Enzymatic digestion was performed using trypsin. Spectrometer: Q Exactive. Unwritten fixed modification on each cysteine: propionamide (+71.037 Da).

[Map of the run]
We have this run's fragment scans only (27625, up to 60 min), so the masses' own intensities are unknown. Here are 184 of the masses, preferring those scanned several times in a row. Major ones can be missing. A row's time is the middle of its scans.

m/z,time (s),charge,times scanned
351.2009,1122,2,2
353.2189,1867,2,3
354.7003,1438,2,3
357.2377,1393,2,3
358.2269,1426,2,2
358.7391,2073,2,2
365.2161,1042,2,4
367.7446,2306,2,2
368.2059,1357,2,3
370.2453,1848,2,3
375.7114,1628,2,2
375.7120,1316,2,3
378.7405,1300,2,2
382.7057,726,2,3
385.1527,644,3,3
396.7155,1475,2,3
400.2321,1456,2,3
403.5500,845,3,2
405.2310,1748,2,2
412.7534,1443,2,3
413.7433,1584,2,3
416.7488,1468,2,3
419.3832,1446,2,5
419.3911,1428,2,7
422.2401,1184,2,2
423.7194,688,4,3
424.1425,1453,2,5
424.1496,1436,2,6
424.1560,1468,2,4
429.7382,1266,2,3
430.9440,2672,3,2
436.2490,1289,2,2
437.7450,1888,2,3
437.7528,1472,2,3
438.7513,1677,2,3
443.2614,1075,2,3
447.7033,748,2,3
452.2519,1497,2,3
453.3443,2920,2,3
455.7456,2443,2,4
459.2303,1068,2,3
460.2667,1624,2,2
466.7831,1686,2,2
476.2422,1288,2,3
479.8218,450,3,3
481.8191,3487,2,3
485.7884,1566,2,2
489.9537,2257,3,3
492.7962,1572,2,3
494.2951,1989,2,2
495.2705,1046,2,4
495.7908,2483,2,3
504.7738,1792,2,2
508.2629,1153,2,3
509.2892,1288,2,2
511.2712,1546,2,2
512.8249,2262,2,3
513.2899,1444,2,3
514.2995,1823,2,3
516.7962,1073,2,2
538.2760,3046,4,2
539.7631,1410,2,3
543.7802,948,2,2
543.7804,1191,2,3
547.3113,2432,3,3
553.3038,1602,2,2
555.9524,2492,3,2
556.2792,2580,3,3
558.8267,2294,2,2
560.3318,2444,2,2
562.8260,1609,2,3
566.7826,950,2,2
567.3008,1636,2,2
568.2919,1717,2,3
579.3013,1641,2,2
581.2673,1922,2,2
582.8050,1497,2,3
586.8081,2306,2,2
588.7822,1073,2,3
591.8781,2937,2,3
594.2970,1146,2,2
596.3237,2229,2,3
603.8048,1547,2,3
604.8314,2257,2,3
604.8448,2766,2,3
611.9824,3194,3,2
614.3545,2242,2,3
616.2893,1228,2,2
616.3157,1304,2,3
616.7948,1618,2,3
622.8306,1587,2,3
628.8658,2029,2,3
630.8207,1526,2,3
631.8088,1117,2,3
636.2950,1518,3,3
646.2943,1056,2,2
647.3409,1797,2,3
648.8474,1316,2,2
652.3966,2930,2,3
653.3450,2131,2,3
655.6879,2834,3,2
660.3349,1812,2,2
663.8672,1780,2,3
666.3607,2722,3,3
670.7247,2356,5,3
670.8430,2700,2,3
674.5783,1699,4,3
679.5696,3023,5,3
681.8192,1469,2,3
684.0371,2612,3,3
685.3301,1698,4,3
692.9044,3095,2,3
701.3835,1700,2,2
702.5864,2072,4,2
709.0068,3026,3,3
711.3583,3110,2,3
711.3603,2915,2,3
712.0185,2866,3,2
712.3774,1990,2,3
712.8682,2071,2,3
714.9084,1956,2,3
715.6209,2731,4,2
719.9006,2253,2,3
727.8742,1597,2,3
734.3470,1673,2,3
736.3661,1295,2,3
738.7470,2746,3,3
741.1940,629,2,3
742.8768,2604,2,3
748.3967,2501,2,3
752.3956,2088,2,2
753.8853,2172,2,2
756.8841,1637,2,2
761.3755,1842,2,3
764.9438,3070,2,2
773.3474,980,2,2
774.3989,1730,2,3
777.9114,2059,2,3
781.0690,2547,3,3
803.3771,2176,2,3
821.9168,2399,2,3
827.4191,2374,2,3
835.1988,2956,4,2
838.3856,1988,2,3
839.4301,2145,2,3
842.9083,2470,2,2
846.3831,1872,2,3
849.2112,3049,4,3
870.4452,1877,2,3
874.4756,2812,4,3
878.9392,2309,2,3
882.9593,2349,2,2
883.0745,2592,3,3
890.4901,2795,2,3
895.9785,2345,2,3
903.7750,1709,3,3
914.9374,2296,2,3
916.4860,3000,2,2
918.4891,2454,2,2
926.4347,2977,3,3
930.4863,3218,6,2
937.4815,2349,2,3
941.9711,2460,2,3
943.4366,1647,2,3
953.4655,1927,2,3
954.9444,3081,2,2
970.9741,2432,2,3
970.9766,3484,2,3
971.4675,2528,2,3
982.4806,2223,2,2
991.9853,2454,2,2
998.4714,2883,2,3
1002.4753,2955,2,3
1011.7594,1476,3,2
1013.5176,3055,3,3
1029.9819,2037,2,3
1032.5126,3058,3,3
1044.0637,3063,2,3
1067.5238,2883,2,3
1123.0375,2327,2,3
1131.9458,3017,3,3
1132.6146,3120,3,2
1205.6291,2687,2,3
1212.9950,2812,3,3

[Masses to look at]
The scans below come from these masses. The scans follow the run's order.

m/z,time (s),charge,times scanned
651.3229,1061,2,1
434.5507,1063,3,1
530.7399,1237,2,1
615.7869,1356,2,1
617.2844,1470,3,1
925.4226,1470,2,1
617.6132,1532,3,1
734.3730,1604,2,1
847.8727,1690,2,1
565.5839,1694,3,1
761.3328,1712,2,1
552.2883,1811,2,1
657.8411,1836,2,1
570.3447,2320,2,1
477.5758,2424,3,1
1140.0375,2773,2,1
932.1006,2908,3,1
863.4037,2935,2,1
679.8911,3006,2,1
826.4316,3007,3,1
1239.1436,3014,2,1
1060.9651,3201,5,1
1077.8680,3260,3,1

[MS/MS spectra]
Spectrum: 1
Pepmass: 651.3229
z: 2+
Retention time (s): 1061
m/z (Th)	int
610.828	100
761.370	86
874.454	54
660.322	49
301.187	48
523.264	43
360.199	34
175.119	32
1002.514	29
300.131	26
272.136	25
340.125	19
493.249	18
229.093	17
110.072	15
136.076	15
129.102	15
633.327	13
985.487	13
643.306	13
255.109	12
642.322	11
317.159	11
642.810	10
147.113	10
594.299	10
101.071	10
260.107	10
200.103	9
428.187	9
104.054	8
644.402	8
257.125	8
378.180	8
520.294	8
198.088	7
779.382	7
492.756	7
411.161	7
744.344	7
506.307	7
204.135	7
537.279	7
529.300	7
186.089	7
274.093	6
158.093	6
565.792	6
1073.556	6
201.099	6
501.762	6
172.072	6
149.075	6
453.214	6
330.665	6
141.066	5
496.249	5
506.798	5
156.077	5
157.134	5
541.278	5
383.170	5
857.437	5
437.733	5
Rank 1: GGGGAQLTHYGQR
How sure: confident, 99%
What each peak is:
mz,ion
175.12,y_1
360.20,y_3
523.26,y_4
660.32,y_5
761.37,y_6
874.45,y_7
437.73,y_7(2+)
1002.51,y_8
501.76,y_8(2+)
1073.56,y_9
537.28,y_9(2+)
565.79,y_10(2+)
594.30,y_11(2+)
172.07,b_3
229.09,b_4
300.13,b_5
428.19,b_6
541.28,b_7
642.32,b_8
779.38,b_9
158.09,y_1-NH3
744.34,y_6-NH3
985.49,y_8-NH3
492.76,y_8-H2O(2+)
493.25,y_8-NH3(2+)
411.16,b_6-NH3
201.10,a_4
272.14,a_5
642.81,precursor-NH3(2+)
186.09,int. GQ
200.10,int. AQ
257.13,int. GAQ
101.07,immonium Q
110.07,immonium H
136.08,immonium Y
643.31,precursor-NH3(2+)+i

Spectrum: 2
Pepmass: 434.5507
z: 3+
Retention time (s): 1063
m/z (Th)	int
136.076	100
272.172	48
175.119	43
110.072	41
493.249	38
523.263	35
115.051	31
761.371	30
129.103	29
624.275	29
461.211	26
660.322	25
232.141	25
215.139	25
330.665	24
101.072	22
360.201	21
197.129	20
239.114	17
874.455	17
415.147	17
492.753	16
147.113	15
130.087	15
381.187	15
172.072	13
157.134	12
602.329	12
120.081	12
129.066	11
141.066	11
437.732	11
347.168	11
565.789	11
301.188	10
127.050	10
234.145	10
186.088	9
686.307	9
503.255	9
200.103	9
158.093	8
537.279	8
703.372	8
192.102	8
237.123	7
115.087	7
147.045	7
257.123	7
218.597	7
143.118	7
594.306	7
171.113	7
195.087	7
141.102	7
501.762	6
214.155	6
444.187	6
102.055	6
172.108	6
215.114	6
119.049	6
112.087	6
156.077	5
The same neutral mass as scan 1, in a different charge state and at about the same time. Shared peaks include that scan's y_5, y_6, y_7, y_7(2+), y_8(2+), y_9(2+), y_10(2+) and y_11(2+).
Rank 1: GGGGAQLTHYGQR
How sure: confident, 99%
What each peak is:
mz,ion
175.12,y_1
360.20,y_3
523.26,y_4
660.32,y_5
330.67,y_5(2+)
761.37,y_6
381.19,y_6(2+)
874.46,y_7
437.73,y_7(2+)
501.76,y_8(2+)
537.28,y_9(2+)
565.79,y_10(2+)
594.31,y_11(2+)
115.05,b_2
172.07,b_3
158.09,y_1-NH3
492.75,y_8-H2O(2+)
493.25,y_8-NH3(2+)
129.07,int. GA
172.11,int. AQ-CO
186.09,int. GQ
197.13,int. LT-H2O
200.10,int. AQ
215.14,int. LT
239.11,int. TH
257.12,int. GAQ
101.07,immonium Q
110.07,immonium H
112.09,immonium R-NH3
136.08,immonium Y

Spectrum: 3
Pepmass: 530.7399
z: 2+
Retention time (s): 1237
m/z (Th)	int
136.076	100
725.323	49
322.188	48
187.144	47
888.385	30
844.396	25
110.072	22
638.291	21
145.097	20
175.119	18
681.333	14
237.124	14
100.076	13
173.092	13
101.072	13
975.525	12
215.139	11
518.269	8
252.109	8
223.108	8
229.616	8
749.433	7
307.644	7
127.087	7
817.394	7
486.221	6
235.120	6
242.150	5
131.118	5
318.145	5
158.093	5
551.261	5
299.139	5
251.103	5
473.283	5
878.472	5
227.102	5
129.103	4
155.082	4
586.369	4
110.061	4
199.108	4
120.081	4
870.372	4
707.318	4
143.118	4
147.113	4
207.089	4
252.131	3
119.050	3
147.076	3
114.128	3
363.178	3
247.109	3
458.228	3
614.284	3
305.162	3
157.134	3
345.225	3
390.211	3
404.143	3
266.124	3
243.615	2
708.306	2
Rank 1: ATYSSNDFR
How sure: confident, 99%
What each peak is:
mz,ion
175.12,y_1
322.19,y_2
551.26,y_4
638.29,y_5
725.32,y_6
888.39,y_7
173.09,b_2
158.09,y_1-NH3
305.16,y_2-NH3
707.32,y_6-H2O
870.37,y_7-H2O
486.22,y_8-H2O(2+)
155.08,b_2-H2O
318.15,b_3-H2O
145.10,a_2
223.11,int. YS-CO
251.10,int. YS
404.14,int. SSND
120.08,immonium F
136.08,immonium Y

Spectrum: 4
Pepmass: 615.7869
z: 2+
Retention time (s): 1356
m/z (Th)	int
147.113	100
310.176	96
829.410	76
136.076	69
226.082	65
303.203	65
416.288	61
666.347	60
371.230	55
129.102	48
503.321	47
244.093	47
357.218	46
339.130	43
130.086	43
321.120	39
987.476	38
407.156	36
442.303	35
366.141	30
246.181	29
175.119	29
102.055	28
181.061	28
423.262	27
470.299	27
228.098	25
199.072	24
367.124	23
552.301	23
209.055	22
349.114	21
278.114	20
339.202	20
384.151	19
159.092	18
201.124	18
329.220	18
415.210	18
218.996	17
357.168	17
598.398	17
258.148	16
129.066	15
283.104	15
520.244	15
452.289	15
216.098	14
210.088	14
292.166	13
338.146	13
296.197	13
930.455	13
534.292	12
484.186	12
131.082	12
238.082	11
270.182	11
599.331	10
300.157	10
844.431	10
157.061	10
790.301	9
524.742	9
Rank 1: ENGTYNEIYK
How sure: confident, 99%
What each peak is:
mz,ion
147.11,y_1
310.18,y_2
423.26,y_3
552.30,y_4
666.35,y_5
829.41,y_6
415.21,y_6(2+)
930.46,y_7
987.48,y_8
244.09,b_2
129.10,y_1-H2O
130.09,y_1-NH3
292.17,y_2-H2O
534.29,y_4-H2O
226.08,b_2-H2O
283.10,b_3-H2O
384.15,b_4-H2O
790.30,b_7-H2O
102.06,a_1
216.10,a_2
278.11,int. YN
407.16,int. YNE
520.24,int. YNEI
136.08,immonium Y

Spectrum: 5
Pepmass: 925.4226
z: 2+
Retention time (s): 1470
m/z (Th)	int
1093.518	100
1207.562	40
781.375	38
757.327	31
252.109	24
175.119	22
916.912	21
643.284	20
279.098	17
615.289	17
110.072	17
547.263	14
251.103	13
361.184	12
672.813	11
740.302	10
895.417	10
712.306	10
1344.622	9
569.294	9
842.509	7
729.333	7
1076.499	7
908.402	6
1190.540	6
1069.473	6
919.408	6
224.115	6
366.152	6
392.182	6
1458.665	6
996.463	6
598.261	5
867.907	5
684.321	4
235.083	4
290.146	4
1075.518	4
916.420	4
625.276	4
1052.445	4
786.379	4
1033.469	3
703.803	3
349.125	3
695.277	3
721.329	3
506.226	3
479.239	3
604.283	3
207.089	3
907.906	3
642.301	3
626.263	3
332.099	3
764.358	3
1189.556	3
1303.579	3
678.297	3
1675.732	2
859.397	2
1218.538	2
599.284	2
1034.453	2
Rank 1: DYLNHNPTNPHWADR
How sure: confident, 99%
What each peak is:
mz,ion
175.12,y_1
290.15,y_2
361.18,y_3
547.26,y_4
684.32,y_5
781.38,y_6
895.42,y_7
996.46,y_8
1093.52,y_9
1207.56,y_10
604.28,y_10(2+)
1344.62,y_11
672.81,y_11(2+)
1458.67,y_12
786.38,y_13(2+)
867.91,y_14(2+)
279.10,b_2
392.18,b_3
506.23,b_4
643.28,b_5
757.33,b_6
1069.47,b_9
1303.58,b_11
1675.73,b_14
1075.52,y_9-H2O
1076.50,y_9-NH3
1189.56,y_10-H2O
1190.54,y_10-NH3
721.33,y_12-NH3(2+)
859.40,y_14-NH3(2+)
625.28,b_5-H2O
626.26,b_5-NH3
740.30,b_6-NH3
1052.45,b_9-NH3
251.10,a_2
615.29,a_5
729.33,a_6
916.42,precursor-H2O(2+)
916.91,precursor-NH3(2+)
224.12,int. NH-CO
252.11,int. NH
366.15,int. NHN
479.24,int. LNHN
110.07,immonium H

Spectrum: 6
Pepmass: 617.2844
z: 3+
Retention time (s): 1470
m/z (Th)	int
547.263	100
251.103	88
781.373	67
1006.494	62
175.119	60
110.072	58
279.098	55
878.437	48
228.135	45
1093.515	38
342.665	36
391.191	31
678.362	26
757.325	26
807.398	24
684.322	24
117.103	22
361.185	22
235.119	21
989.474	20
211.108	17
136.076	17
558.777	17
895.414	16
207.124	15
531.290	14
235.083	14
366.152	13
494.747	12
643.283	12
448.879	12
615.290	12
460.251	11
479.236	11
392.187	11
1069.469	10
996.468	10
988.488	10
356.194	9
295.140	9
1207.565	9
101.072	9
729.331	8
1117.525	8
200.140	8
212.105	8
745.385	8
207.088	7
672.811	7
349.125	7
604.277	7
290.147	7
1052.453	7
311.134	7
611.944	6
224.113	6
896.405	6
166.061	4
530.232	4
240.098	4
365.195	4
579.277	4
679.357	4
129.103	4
The same neutral mass as scan 5, in a different charge state and at about the same time. The peaks in common include that scan's y_5, y_6, y_7, y_8, y_9, y_10, y_10(2+) and y_11(2+).
Rank 1: DYLNHNPTNPHWADR
How sure: confident, 99%
What each peak is:
mz,ion
175.12,y_1
290.15,y_2
361.19,y_3
547.26,y_4
684.32,y_5
342.67,y_5(2+)
781.37,y_6
391.19,y_6(2+)
895.41,y_7
996.47,y_8
1093.52,y_9
1207.57,y_10
604.28,y_10(2+)
672.81,y_11(2+)
279.10,b_2
392.19,b_3
643.28,b_5
757.33,b_6
1069.47,b_9
530.23,y_4-NH3
1052.45,b_9-NH3
251.10,a_2
615.29,a_5
729.33,a_6
207.12,int. PH-CO
212.11,int. NP
235.12,int. PH
365.20,int. LNH
366.15,int. NHN
479.24,int. LNHN
110.07,immonium H
136.08,immonium Y
Apparently also in the isolation window: VQQAEFAAVDR, charge 2, m/z 617.32; its peaks: b_2 228.14, b_3 356.19, y_4 460.25, y_5 531.29, y_6 678.36, y_7 807.40, y_8 878.44, y_9 1006.49

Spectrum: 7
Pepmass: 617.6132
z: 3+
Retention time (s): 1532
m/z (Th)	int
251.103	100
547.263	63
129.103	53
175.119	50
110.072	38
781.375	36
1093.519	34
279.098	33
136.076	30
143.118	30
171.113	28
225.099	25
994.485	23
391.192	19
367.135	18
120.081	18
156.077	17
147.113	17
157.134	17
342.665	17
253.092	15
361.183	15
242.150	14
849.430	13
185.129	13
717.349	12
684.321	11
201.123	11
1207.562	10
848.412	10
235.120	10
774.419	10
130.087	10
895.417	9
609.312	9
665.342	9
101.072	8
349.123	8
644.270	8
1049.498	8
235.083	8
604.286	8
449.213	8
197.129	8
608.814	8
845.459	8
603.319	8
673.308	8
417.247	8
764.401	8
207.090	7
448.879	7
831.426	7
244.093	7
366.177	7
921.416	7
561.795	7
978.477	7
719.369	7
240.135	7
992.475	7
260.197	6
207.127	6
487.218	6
Compared with scan 6, the neutral mass is about 0.99 Da heavier. Recurring here: that scan's y_5, y_5(2+), y_6, y_6(2+), y_7, y_9, y_10 and y_10(2+). Moved by the same mass: that scan's b_5 to 644.27.
Rank 1: DYLN[Deamidated]HNPTNPHWADR
How sure: leaning, 75%
What each peak is:
mz,ion
175.12,y_1
361.18,y_3
547.26,y_4
684.32,y_5
342.67,y_5(2+)
781.38,y_6
391.19,y_6(2+)
895.42,y_7
1093.52,y_9
1207.56,y_10
604.29,y_10(2+)
487.22,y_12(3+)
279.10,b_2
644.27,b_5
251.10,a_2
225.10,int. N[Deamidated]H-CO
235.12,int. PH
253.09,int. N[Deamidated]H
366.18,int. LN[Deamidated]H
367.14,int. N[Deamidated]HN
110.07,immonium H
136.08,immonium Y

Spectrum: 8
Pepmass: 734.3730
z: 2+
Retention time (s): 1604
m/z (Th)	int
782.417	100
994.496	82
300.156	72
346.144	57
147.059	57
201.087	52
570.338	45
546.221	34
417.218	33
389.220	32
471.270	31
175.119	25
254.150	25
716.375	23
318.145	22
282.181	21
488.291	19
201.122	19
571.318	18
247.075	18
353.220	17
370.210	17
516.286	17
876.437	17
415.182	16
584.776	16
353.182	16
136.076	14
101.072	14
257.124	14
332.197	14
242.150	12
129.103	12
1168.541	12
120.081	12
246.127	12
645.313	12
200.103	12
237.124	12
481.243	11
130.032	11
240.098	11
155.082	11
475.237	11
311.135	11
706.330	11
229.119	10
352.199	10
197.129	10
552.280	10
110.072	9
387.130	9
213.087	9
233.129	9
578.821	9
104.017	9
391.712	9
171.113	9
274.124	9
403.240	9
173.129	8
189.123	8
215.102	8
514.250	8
Rank 1: ISVCPDPDVPQAR
How sure: fairly confident, 90%
What each peak is:
mz,ion
175.12,y_1
471.27,y_4
570.34,y_5
782.42,y_7
391.71,y_7(2+)
994.50,y_9
1168.54,y_10
584.78,y_10(2+)
201.12,b_2
282.18,b_3-H2O
173.13,a_2
101.07,immonium Q

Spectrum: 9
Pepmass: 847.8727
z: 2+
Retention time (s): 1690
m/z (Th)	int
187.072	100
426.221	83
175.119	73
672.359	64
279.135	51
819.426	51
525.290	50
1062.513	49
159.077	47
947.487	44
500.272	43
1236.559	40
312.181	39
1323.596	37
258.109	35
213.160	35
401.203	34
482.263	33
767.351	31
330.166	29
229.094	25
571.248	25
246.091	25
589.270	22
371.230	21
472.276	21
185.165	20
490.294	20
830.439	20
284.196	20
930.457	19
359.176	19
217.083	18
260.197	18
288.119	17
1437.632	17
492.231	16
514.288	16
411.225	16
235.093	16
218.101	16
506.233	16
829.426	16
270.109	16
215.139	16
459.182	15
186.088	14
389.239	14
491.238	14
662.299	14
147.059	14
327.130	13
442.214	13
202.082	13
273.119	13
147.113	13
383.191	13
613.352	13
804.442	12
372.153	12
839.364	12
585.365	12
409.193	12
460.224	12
Rank 1: DAANSCDQFFVNHR
How sure: confident, 99%
What each peak is:
mz,ion
175.12,y_1
312.18,y_2
426.22,y_3
525.29,y_4
672.36,y_5
819.43,y_6
947.49,y_7
1062.51,y_8
1236.56,y_9
1323.60,y_10
662.30,y_10(2+)
1437.63,y_11
187.07,b_2
258.11,b_3
372.15,b_4
459.18,b_5
409.19,y_3-NH3
930.46,y_7-NH3
159.08,a_2
839.36,precursor-NH3(2+)
186.09,int. AN
202.08,int. NS
273.12,int. ANS

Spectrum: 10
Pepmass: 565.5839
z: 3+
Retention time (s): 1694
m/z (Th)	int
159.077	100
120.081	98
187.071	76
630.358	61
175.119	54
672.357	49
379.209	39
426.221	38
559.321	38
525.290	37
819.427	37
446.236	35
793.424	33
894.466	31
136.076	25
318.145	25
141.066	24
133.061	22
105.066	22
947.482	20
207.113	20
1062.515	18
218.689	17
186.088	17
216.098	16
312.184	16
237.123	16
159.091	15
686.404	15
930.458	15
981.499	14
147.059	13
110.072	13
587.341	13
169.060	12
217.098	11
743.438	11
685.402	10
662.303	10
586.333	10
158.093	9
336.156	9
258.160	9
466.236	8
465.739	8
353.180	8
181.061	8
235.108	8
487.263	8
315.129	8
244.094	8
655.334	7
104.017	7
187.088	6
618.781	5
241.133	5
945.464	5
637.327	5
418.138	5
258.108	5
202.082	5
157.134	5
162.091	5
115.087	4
Same neutral mass as scan 9, at another charge and at about the same time. Recurring here: scan 9's y_1, y_3, y_4, y_5, y_6, y_7, y_8 and y_10(2+).
Rank 1: DAANSCDQFFVNHR
How sure: confident, 99%
What each peak is:
mz,ion
175.12,y_1
426.22,y_3
525.29,y_4
672.36,y_5
819.43,y_6
947.48,y_7
1062.52,y_8
618.78,y_9(2+)
662.30,y_10(2+)
187.07,b_2
258.11,b_3
158.09,y_1-NH3
655.33,y_5-NH3
930.46,y_7-NH3
169.06,b_2-H2O
159.08,a_2
186.09,int. AN
202.08,int. NS
216.10,int. DQ-CO
244.09,int. DQ
418.14,int. CDQ
110.07,immonium H
120.08,immonium F
187.09,int. AN+i
Apparently also in the isolation window: FSTYAIAAER, charge 2, m/z 564.79; its peaks: b_2 235.11, b_3 336.16, y_4 446.24, y_5 559.32, y_6 630.36, y_7 793.42, y_8 894.47, y_9 981.50

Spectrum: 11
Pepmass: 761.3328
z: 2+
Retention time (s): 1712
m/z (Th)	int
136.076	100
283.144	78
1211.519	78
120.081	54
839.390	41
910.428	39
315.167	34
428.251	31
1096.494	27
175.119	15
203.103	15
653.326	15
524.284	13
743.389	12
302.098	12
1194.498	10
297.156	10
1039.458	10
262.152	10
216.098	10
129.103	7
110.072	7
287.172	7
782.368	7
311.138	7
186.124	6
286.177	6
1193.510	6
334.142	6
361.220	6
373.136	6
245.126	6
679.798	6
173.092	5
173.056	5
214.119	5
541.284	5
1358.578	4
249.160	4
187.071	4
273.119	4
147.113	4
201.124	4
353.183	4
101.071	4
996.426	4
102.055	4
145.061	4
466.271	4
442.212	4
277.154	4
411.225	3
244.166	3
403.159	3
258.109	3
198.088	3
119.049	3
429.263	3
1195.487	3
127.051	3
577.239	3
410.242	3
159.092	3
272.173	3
Rank 1: YFN[Deamidated]GEAGEEYVSR
How sure: confident, 99%
What each peak is:
mz,ion
175.12,y_1
262.15,y_2
361.22,y_3
524.28,y_4
653.33,y_5
782.37,y_6
839.39,y_7
910.43,y_8
1096.49,y_10
1211.52,y_11
1358.58,y_12
679.80,y_12(2+)
311.14,b_2
245.13,y_2-NH3
1193.51,y_11-H2O
1194.50,y_11-NH3
283.14,a_2
145.06,int. N[Deamidated]G-CO
173.06,int. N[Deamidated]G
187.07,int. GE
258.11,int. GEA
302.10,int. N[Deamidated]GE
373.14,int. N[Deamidated]GEA
102.06,immonium E
120.08,immonium F
136.08,immonium Y

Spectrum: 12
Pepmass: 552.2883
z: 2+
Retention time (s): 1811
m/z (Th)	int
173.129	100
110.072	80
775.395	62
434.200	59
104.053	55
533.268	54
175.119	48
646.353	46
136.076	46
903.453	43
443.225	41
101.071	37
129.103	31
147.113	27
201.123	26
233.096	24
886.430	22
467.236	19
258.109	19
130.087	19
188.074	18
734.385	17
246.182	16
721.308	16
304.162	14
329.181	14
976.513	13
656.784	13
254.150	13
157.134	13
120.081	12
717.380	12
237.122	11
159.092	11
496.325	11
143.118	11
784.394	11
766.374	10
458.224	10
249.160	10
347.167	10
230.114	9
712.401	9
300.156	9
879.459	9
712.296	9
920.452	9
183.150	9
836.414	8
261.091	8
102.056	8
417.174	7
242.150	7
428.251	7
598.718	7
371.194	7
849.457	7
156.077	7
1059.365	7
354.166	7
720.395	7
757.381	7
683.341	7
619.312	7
Rank 1: SLQELVSGDR
How sure: confident, 99%
What each peak is:
mz,ion
175.12,y_1
347.17,y_3
434.20,y_4
533.27,y_5
646.35,y_6
775.40,y_7
903.45,y_8
201.12,b_2
329.18,b_3
458.22,b_4
417.17,y_4-NH3
757.38,y_7-H2O
886.43,y_8-NH3
443.23,y_8-H2O(2+)
173.13,a_2
230.11,int. QE-CO
242.15,int. LQ
258.11,int. QE
371.19,int. LQE
101.07,immonium Q
102.06,immonium E

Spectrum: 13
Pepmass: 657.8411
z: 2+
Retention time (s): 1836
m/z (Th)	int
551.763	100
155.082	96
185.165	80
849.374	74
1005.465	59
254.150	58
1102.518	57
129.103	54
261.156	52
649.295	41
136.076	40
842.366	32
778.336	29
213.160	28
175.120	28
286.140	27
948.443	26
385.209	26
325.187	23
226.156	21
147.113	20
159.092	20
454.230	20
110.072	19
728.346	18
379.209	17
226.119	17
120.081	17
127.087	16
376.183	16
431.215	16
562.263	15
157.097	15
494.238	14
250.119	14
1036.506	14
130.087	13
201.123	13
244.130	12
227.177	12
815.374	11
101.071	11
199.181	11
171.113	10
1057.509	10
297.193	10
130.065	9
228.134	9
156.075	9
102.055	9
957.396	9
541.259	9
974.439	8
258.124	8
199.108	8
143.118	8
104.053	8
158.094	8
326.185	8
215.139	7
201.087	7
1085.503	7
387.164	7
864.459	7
Rank 1: IVPGVAESWDNK
How sure: confident, 99%
What each peak is:
mz,ion
147.11,y_1
261.16,y_2
376.18,y_3
562.26,y_4
649.30,y_5
778.34,y_6
849.37,y_7
948.44,y_8
1005.47,y_9
1102.52,y_10
551.76,y_10(2+)
213.16,b_2
129.10,y_1-H2O
130.09,y_1-NH3
244.13,y_2-NH3
1036.51,b_10-H2O
185.17,a_2
127.09,int. PG-CO
143.12,int. VA-CO
155.08,int. PG
157.10,int. GV
171.11,int. VA
201.09,int. AE
228.13,int. GVA
254.15,int. VPG
325.19,int. PGVA
454.23,int. PGVAE
541.26,int. PGVAES
102.06,immonium E
159.09,immonium W

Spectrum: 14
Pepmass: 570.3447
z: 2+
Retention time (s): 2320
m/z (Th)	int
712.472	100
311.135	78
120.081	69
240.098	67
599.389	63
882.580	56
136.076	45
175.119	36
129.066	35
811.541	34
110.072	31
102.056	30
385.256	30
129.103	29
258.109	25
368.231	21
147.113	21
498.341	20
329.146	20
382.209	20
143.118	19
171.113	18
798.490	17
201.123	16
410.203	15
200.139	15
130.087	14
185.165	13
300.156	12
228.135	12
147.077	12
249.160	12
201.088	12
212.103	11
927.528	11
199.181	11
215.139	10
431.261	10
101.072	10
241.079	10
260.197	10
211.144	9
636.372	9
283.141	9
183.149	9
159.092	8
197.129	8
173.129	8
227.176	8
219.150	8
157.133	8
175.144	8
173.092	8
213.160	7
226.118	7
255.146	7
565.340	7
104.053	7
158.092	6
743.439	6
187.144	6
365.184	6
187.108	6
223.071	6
Rank 1: EQAVLTLPLR
How sure: confident, 99%
What each peak is:
mz,ion
175.12,y_1
385.26,y_3
498.34,y_4
599.39,y_5
712.47,y_6
811.54,y_7
882.58,y_8
258.11,b_2
329.15,b_3
158.09,y_1-NH3
368.23,y_3-NH3
240.10,b_2-H2O
241.08,b_2-NH3
311.14,b_3-H2O
410.20,b_4-H2O
102.06,a_1
143.12,int. AV-CO
171.11,int. AV
183.15,int. LP-CO
185.17,int. VL-CO
187.14,int. LT-CO
197.13,int. LT-H2O
211.14,int. LP
213.16,int. VL
215.14,int. LT
101.07,immonium Q

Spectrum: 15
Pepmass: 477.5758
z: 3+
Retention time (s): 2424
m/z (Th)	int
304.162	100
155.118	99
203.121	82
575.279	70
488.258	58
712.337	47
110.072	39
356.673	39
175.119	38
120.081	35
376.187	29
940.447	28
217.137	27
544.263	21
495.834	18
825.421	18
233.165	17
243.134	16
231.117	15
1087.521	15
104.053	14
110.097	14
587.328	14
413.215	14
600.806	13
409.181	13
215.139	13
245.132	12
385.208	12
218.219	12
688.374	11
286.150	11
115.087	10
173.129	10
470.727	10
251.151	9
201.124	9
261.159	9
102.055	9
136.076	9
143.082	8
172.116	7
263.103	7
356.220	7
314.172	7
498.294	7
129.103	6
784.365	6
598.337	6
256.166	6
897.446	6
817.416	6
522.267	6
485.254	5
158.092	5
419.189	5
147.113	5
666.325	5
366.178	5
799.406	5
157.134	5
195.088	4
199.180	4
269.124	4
Rank 1: VMLFDLHGVDER
How sure: confident, 99%
What each peak is:
mz,ion
175.12,y_1
304.16,y_2
419.19,y_3
575.28,y_5
712.34,y_6
356.67,y_6(2+)
825.42,y_7
413.22,y_7(2+)
940.45,y_8
470.73,y_8(2+)
1087.52,y_9
544.26,y_9(2+)
600.81,y_10(2+)
666.33,y_11(2+)
231.12,b_2
158.09,y_1-NH3
286.15,y_2-H2O
203.12,a_2
195.09,int. HG
217.14,int. ML-CO
233.17,int. LF-CO
245.13,int. ML
251.15,int. LH
261.16,int. LF
263.10,int. FD
366.18,int. DLH
376.19,int. LFD
409.18,int. HGVD
102.06,immonium E
104.05,immonium M
110.07,immonium H
120.08,immonium F

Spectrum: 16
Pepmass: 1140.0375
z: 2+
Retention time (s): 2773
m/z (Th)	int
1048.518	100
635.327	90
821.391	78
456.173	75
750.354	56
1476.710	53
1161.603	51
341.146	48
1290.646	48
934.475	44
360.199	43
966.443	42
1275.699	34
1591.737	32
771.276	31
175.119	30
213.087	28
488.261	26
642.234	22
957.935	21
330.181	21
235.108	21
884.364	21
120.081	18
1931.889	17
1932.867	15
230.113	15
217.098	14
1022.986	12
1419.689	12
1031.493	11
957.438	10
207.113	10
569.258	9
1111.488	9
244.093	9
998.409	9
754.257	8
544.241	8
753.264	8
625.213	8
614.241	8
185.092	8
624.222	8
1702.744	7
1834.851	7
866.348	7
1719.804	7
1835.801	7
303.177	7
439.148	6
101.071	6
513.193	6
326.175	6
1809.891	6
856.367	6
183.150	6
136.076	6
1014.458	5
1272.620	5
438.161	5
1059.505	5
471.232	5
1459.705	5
Rank 1: FSLPDQDGEEINLADFQGQR
How sure: confident, 99%
What each peak is:
mz,ion
175.12,y_1
303.18,y_2
360.20,y_3
488.26,y_4
635.33,y_5
750.35,y_6
821.39,y_7
934.48,y_8
1048.52,y_9
1161.60,y_10
1290.65,y_11
1419.69,y_12
1476.71,y_13
1591.74,y_14
1719.80,y_15
1931.89,y_17
966.44,y_17(2+)
1022.99,y_18(2+)
235.11,b_2
471.23,y_4-NH3
1031.49,y_9-NH3
957.44,y_17-H2O(2+)
957.94,y_17-NH3(2+)
217.10,b_2-H2O
330.18,b_3-H2O
207.11,a_2
185.09,int. PD-CO
213.09,int. PD
244.09,int. DQ
341.15,int. PDQ
456.17,int. PDQD
513.19,int. PDQDG
642.23,int. PDQDGE
101.07,immonium Q
120.08,immonium F

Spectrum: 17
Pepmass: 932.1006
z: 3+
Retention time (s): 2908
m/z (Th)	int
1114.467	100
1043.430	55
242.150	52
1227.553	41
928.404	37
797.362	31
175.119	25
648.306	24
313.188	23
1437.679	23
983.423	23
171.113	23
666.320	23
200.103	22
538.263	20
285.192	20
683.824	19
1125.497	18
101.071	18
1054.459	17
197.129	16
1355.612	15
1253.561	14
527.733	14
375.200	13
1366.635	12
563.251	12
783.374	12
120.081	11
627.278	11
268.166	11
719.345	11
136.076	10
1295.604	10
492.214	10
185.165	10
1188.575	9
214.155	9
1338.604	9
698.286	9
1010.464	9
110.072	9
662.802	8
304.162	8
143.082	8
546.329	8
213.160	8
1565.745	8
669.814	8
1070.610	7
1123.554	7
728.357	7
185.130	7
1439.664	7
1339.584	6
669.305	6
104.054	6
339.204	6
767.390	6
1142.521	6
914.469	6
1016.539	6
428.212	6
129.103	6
Rank 1: LGAAP[Oxidation]GYHGADLGDAGQIADMMQYAER
How sure: leaning, 80%
Competing matches: LGAAPGYH[Oxidation]GADLGDAGQIADMMQYAER [doubtful, 10%]
What each peak is under the best match:
mz,ion
175.12,y_1
304.16,y_2
375.20,y_3
538.26,y_4
666.32,y_5
797.36,y_6
928.40,y_7
1043.43,y_8
1114.47,y_9
1227.55,y_10
1355.61,y_11
171.11,b_2
242.15,b_3
313.19,b_4
783.37,b_8
1439.66,b_16
648.31,y_5-H2O
669.31,y_11-H2O(2+)
214.16,a_3
285.19,a_4
143.08,int. AA
185.13,int. IA
200.10,int. GAA
428.21,int. QIAD
492.21,int. QYAE
101.07,immonium Q
104.05,immonium M
110.07,immonium H
136.08,immonium Y

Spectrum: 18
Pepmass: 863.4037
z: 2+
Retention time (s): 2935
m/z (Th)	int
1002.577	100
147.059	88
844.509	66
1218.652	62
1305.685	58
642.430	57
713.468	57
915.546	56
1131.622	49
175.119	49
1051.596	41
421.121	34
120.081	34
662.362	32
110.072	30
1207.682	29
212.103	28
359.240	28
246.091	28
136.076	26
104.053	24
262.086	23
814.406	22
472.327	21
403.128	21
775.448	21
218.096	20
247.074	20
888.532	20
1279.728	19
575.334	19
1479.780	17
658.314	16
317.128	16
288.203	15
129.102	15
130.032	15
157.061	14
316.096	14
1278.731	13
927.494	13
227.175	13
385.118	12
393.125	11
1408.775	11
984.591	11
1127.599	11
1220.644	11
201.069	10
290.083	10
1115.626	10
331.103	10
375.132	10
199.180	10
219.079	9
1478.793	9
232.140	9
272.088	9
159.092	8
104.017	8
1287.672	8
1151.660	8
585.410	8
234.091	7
Rank 1: MDCSSESAMAGLLALR
How sure: confident, 99%
What each peak is:
mz,ion
175.12,y_1
288.20,y_2
359.24,y_3
472.33,y_4
585.41,y_5
642.43,y_6
713.47,y_7
844.51,y_8
915.55,y_9
1002.58,y_10
1131.62,y_11
1218.65,y_12
1305.69,y_13
247.07,b_2
421.12,b_3
1287.67,y_13-H2O
219.08,a_2
393.13,a_3
199.18,int. LL-CO
227.18,int. LL
234.09,int. CS-CO
262.09,int. CS
290.08,int. DC
104.05,immonium M
Apparently also in the isolation window: ACAEAGVYLISPFVGR, charge 2, m/z 862.45; its peaks: y_2 232.14, b_2 246.09, b_3 317.13, y_5 575.33, y_6 662.36, y_7 775.45, y_8 888.53, y_9 1051.60, y_11 1207.68, y_14 1478.79

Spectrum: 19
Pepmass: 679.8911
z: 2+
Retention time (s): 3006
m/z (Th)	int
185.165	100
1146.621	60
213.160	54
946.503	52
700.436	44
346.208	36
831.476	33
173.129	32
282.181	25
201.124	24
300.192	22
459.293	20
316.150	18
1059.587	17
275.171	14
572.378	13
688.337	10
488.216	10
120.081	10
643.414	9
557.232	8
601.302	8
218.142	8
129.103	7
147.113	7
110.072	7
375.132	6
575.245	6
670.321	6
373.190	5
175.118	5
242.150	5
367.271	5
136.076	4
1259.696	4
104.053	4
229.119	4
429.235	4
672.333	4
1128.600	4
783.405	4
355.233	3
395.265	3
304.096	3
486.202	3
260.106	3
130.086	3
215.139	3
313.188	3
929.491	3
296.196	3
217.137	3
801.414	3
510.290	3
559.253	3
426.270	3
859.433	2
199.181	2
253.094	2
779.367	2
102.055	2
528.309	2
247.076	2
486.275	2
Rank 1: VLSLDMGALIAGAK
How sure: confident, 99%
What each peak is:
mz,ion
147.11,y_1
275.17,y_3
346.21,y_4
459.29,y_5
572.38,y_6
643.41,y_7
700.44,y_8
831.48,y_9
946.50,y_10
1059.59,y_11
1146.62,y_12
1259.70,y_13
213.16,b_2
300.19,b_3
129.10,y_1-H2O
130.09,y_1-NH3
201.12,y_2-NH3
1128.60,y_12-H2O
282.18,b_3-H2O
395.27,b_4-H2O
510.29,b_5-H2O
185.17,a_2
229.12,int. LD
242.15,int. GAL
247.08,int. DM
260.11,int. MGA
304.10,int. DMG
313.19,int. IAGA
316.15,int. SLD
355.23,int. GALI
373.19,int. MGAL
375.13,int. DMGA
429.24,int. LSLD
104.05,immonium M

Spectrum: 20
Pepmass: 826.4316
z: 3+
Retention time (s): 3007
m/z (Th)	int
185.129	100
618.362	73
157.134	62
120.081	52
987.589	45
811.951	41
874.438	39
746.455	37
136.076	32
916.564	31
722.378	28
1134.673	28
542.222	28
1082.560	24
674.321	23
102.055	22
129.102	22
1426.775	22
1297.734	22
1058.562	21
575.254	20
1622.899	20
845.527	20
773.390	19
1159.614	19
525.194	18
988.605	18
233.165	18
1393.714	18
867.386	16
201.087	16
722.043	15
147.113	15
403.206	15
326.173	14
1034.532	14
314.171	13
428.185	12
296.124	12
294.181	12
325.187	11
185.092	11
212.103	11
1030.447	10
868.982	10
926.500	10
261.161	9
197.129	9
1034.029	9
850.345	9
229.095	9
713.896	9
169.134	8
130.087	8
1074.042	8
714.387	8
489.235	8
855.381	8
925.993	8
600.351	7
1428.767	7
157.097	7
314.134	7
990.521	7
Rank 1: LAEPSENNPVEYFAAVKPNLFK
How sure: confident, 99%
What each peak is:
mz,ion
147.11,y_1
294.18,y_2
261.16,y_4(2+)
618.36,y_5
746.46,y_6
845.53,y_7
916.56,y_8
987.59,y_9
1134.67,y_10
1297.73,y_11
1426.78,y_12
713.90,y_12(2+)
1622.90,y_14
811.95,y_14(2+)
868.98,y_15(2+)
925.99,y_16(2+)
990.52,y_17(2+)
1034.03,y_18(2+)
1082.56,y_19(2+)
722.04,y_19(3+)
185.13,b_2
314.17,b_3
855.38,b_8
129.10,y_1-H2O
130.09,y_1-NH3
1074.04,y_19-NH3(2+)
157.13,a_2
157.10,int. PS-CO
169.13,int. PV-CO
185.09,int. PS
197.13,int. PV
201.09,int. AE
212.10,int. NP
229.10,int. NN
296.12,int. EPS-H2O
314.13,int. EPS
325.19,int. PNL
326.17,int. PVE
489.24,int. PVEY
542.22,int. PSENN
102.06,immonium E
120.08,immonium F
136.08,immonium Y
722.38,y_19(3+)+i
926.50,y_16(2+)+i
1034.53,y_18(2+)+i

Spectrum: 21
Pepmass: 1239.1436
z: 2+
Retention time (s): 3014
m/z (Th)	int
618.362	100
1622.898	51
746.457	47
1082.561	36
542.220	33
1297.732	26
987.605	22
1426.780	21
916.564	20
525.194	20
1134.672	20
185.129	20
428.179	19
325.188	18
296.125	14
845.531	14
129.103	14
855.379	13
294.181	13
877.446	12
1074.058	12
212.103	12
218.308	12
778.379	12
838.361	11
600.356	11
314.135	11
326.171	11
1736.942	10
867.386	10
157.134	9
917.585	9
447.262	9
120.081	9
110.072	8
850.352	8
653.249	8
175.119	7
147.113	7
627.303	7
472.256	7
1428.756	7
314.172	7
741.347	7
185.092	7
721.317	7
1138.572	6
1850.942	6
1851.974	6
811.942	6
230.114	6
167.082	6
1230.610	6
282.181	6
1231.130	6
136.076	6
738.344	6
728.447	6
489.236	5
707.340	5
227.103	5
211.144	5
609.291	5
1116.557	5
Same neutral mass as scan 20, at another charge and at about the same time. The peaks in common include that scan's y_7, y_8, y_9, y_10, y_11, y_12, y_14 and y_19(2+).
Rank 1: LAEPSENNPVEYFAAVKPNLFK
How sure: confident, 99%
What each peak is:
mz,ion
147.11,y_1
294.18,y_2
618.36,y_5
746.46,y_6
845.53,y_7
916.56,y_8
987.61,y_9
1134.67,y_10
1297.73,y_11
1426.78,y_12
1622.90,y_14
1736.94,y_15
1082.56,y_19(2+)
185.13,b_2
314.17,b_3
627.30,b_6
741.35,b_7
855.38,b_8
129.10,y_1-H2O
1138.57,y_20-NH3(2+)
609.29,b_6-H2O
838.36,b_8-NH3
157.13,a_2
167.08,int. PS-H2O
185.09,int. PS
212.10,int. NP
227.10,int. EP
296.13,int. EPS-H2O
314.14,int. EPS
325.19,int. PNL
326.17,int. PVE
428.18,int. PSEN
472.26,int. PNLF
489.24,int. PVEY
542.22,int. PSENN
707.34,int. PVEYFA
120.08,immonium F
136.08,immonium Y

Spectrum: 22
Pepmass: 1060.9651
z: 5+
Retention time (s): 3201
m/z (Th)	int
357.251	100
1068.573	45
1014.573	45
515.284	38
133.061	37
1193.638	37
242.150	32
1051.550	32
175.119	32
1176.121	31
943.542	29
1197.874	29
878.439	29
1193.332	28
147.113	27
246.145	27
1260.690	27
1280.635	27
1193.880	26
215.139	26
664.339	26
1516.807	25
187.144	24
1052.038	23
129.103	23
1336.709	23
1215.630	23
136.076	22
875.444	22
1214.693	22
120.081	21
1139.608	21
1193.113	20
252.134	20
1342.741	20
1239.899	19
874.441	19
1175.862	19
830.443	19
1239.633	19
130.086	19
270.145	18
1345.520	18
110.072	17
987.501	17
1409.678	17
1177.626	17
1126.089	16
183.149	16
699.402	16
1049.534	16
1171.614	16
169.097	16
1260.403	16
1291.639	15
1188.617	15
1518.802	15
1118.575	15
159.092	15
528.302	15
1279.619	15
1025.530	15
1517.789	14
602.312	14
Rank 1: unidentified

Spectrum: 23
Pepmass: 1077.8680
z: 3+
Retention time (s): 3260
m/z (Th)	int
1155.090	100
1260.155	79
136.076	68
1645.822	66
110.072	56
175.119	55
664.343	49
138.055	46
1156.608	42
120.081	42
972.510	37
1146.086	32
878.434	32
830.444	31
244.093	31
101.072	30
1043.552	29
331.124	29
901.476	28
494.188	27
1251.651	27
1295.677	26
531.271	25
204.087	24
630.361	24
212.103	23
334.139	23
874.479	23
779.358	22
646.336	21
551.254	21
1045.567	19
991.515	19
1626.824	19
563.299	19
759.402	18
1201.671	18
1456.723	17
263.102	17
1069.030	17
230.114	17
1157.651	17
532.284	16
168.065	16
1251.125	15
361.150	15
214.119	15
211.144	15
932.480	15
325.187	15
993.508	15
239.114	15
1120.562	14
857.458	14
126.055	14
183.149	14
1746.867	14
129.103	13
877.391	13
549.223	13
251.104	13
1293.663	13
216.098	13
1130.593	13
Rank 1: YSQDFAPLPGGITHTPYNDLAAAAELINDR at M+1
How sure: fairly confident, 90%
What each peak is:
mz,ion
175.12,y_1
630.36,y_5
759.40,y_6
830.44,y_7
901.48,y_8
972.51,y_9
1043.55,y_10
1645.82,y_15
1746.87,y_16
1155.09,y_22(2+)
1260.16,y_24(2+)
1295.68,y_25(2+)
251.10,b_2
494.19,b_4
1069.03,y_20-H2O(2+)
1146.09,y_22-H2O(2+)
1251.65,y_24-NH3(2+)
361.15,b_3-H2O
183.15,int. PL-CO
211.14,int. PL
212.10,int. PGG
214.12,int. AAA
216.10,int. SQ
239.11,int. TH
244.09,int. QD
263.10,int. DF
325.19,int. LPGG
331.12,int. SQD
334.14,int. DFA
563.30,int. PGGITH
101.07,immonium Q
110.07,immonium H
120.08,immonium F
136.08,immonium Y

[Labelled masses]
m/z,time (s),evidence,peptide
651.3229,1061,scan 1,GGGGAQLTHYGQR
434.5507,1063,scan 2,GGGGAQLTHYGQR
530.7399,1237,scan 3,ATYSSNDFR
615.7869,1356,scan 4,ENGTYNEIYK
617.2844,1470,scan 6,DYLNHNPTNPHWADR
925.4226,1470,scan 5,DYLNHNPTNPHWADR
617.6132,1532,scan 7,DYLN[Deamidated]HNPTNPHWADR (uncertain)
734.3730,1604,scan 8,ISVCPDPDVPQAR
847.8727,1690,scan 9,DAANSCDQFFVNHR
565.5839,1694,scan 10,DAANSCDQFFVNHR
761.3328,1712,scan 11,YFN[Deamidated]GEAGEEYVSR
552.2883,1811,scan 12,SLQELVSGDR
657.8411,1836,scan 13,IVPGVAESWDNK
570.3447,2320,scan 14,EQAVLTLPLR
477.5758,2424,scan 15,VMLFDLHGVDER
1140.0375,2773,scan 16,FSLPDQDGEEINLADFQGQR
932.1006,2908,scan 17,LGAAP[Oxidation]GYHGADLGDAGQIADMMQYAER (site uncertain)
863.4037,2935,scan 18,MDCSSESAMAGLLALR
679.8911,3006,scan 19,VLSLDMGALIAGAK
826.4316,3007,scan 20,LAEPSENNPVEYFAAVKPNLFK
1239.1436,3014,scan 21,LAEPSENNPVEYFAAVKPNLFK
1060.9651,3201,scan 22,unknown
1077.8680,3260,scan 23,YSQDFAPLPGGITHTPYNDLAAAAELINDR at M+1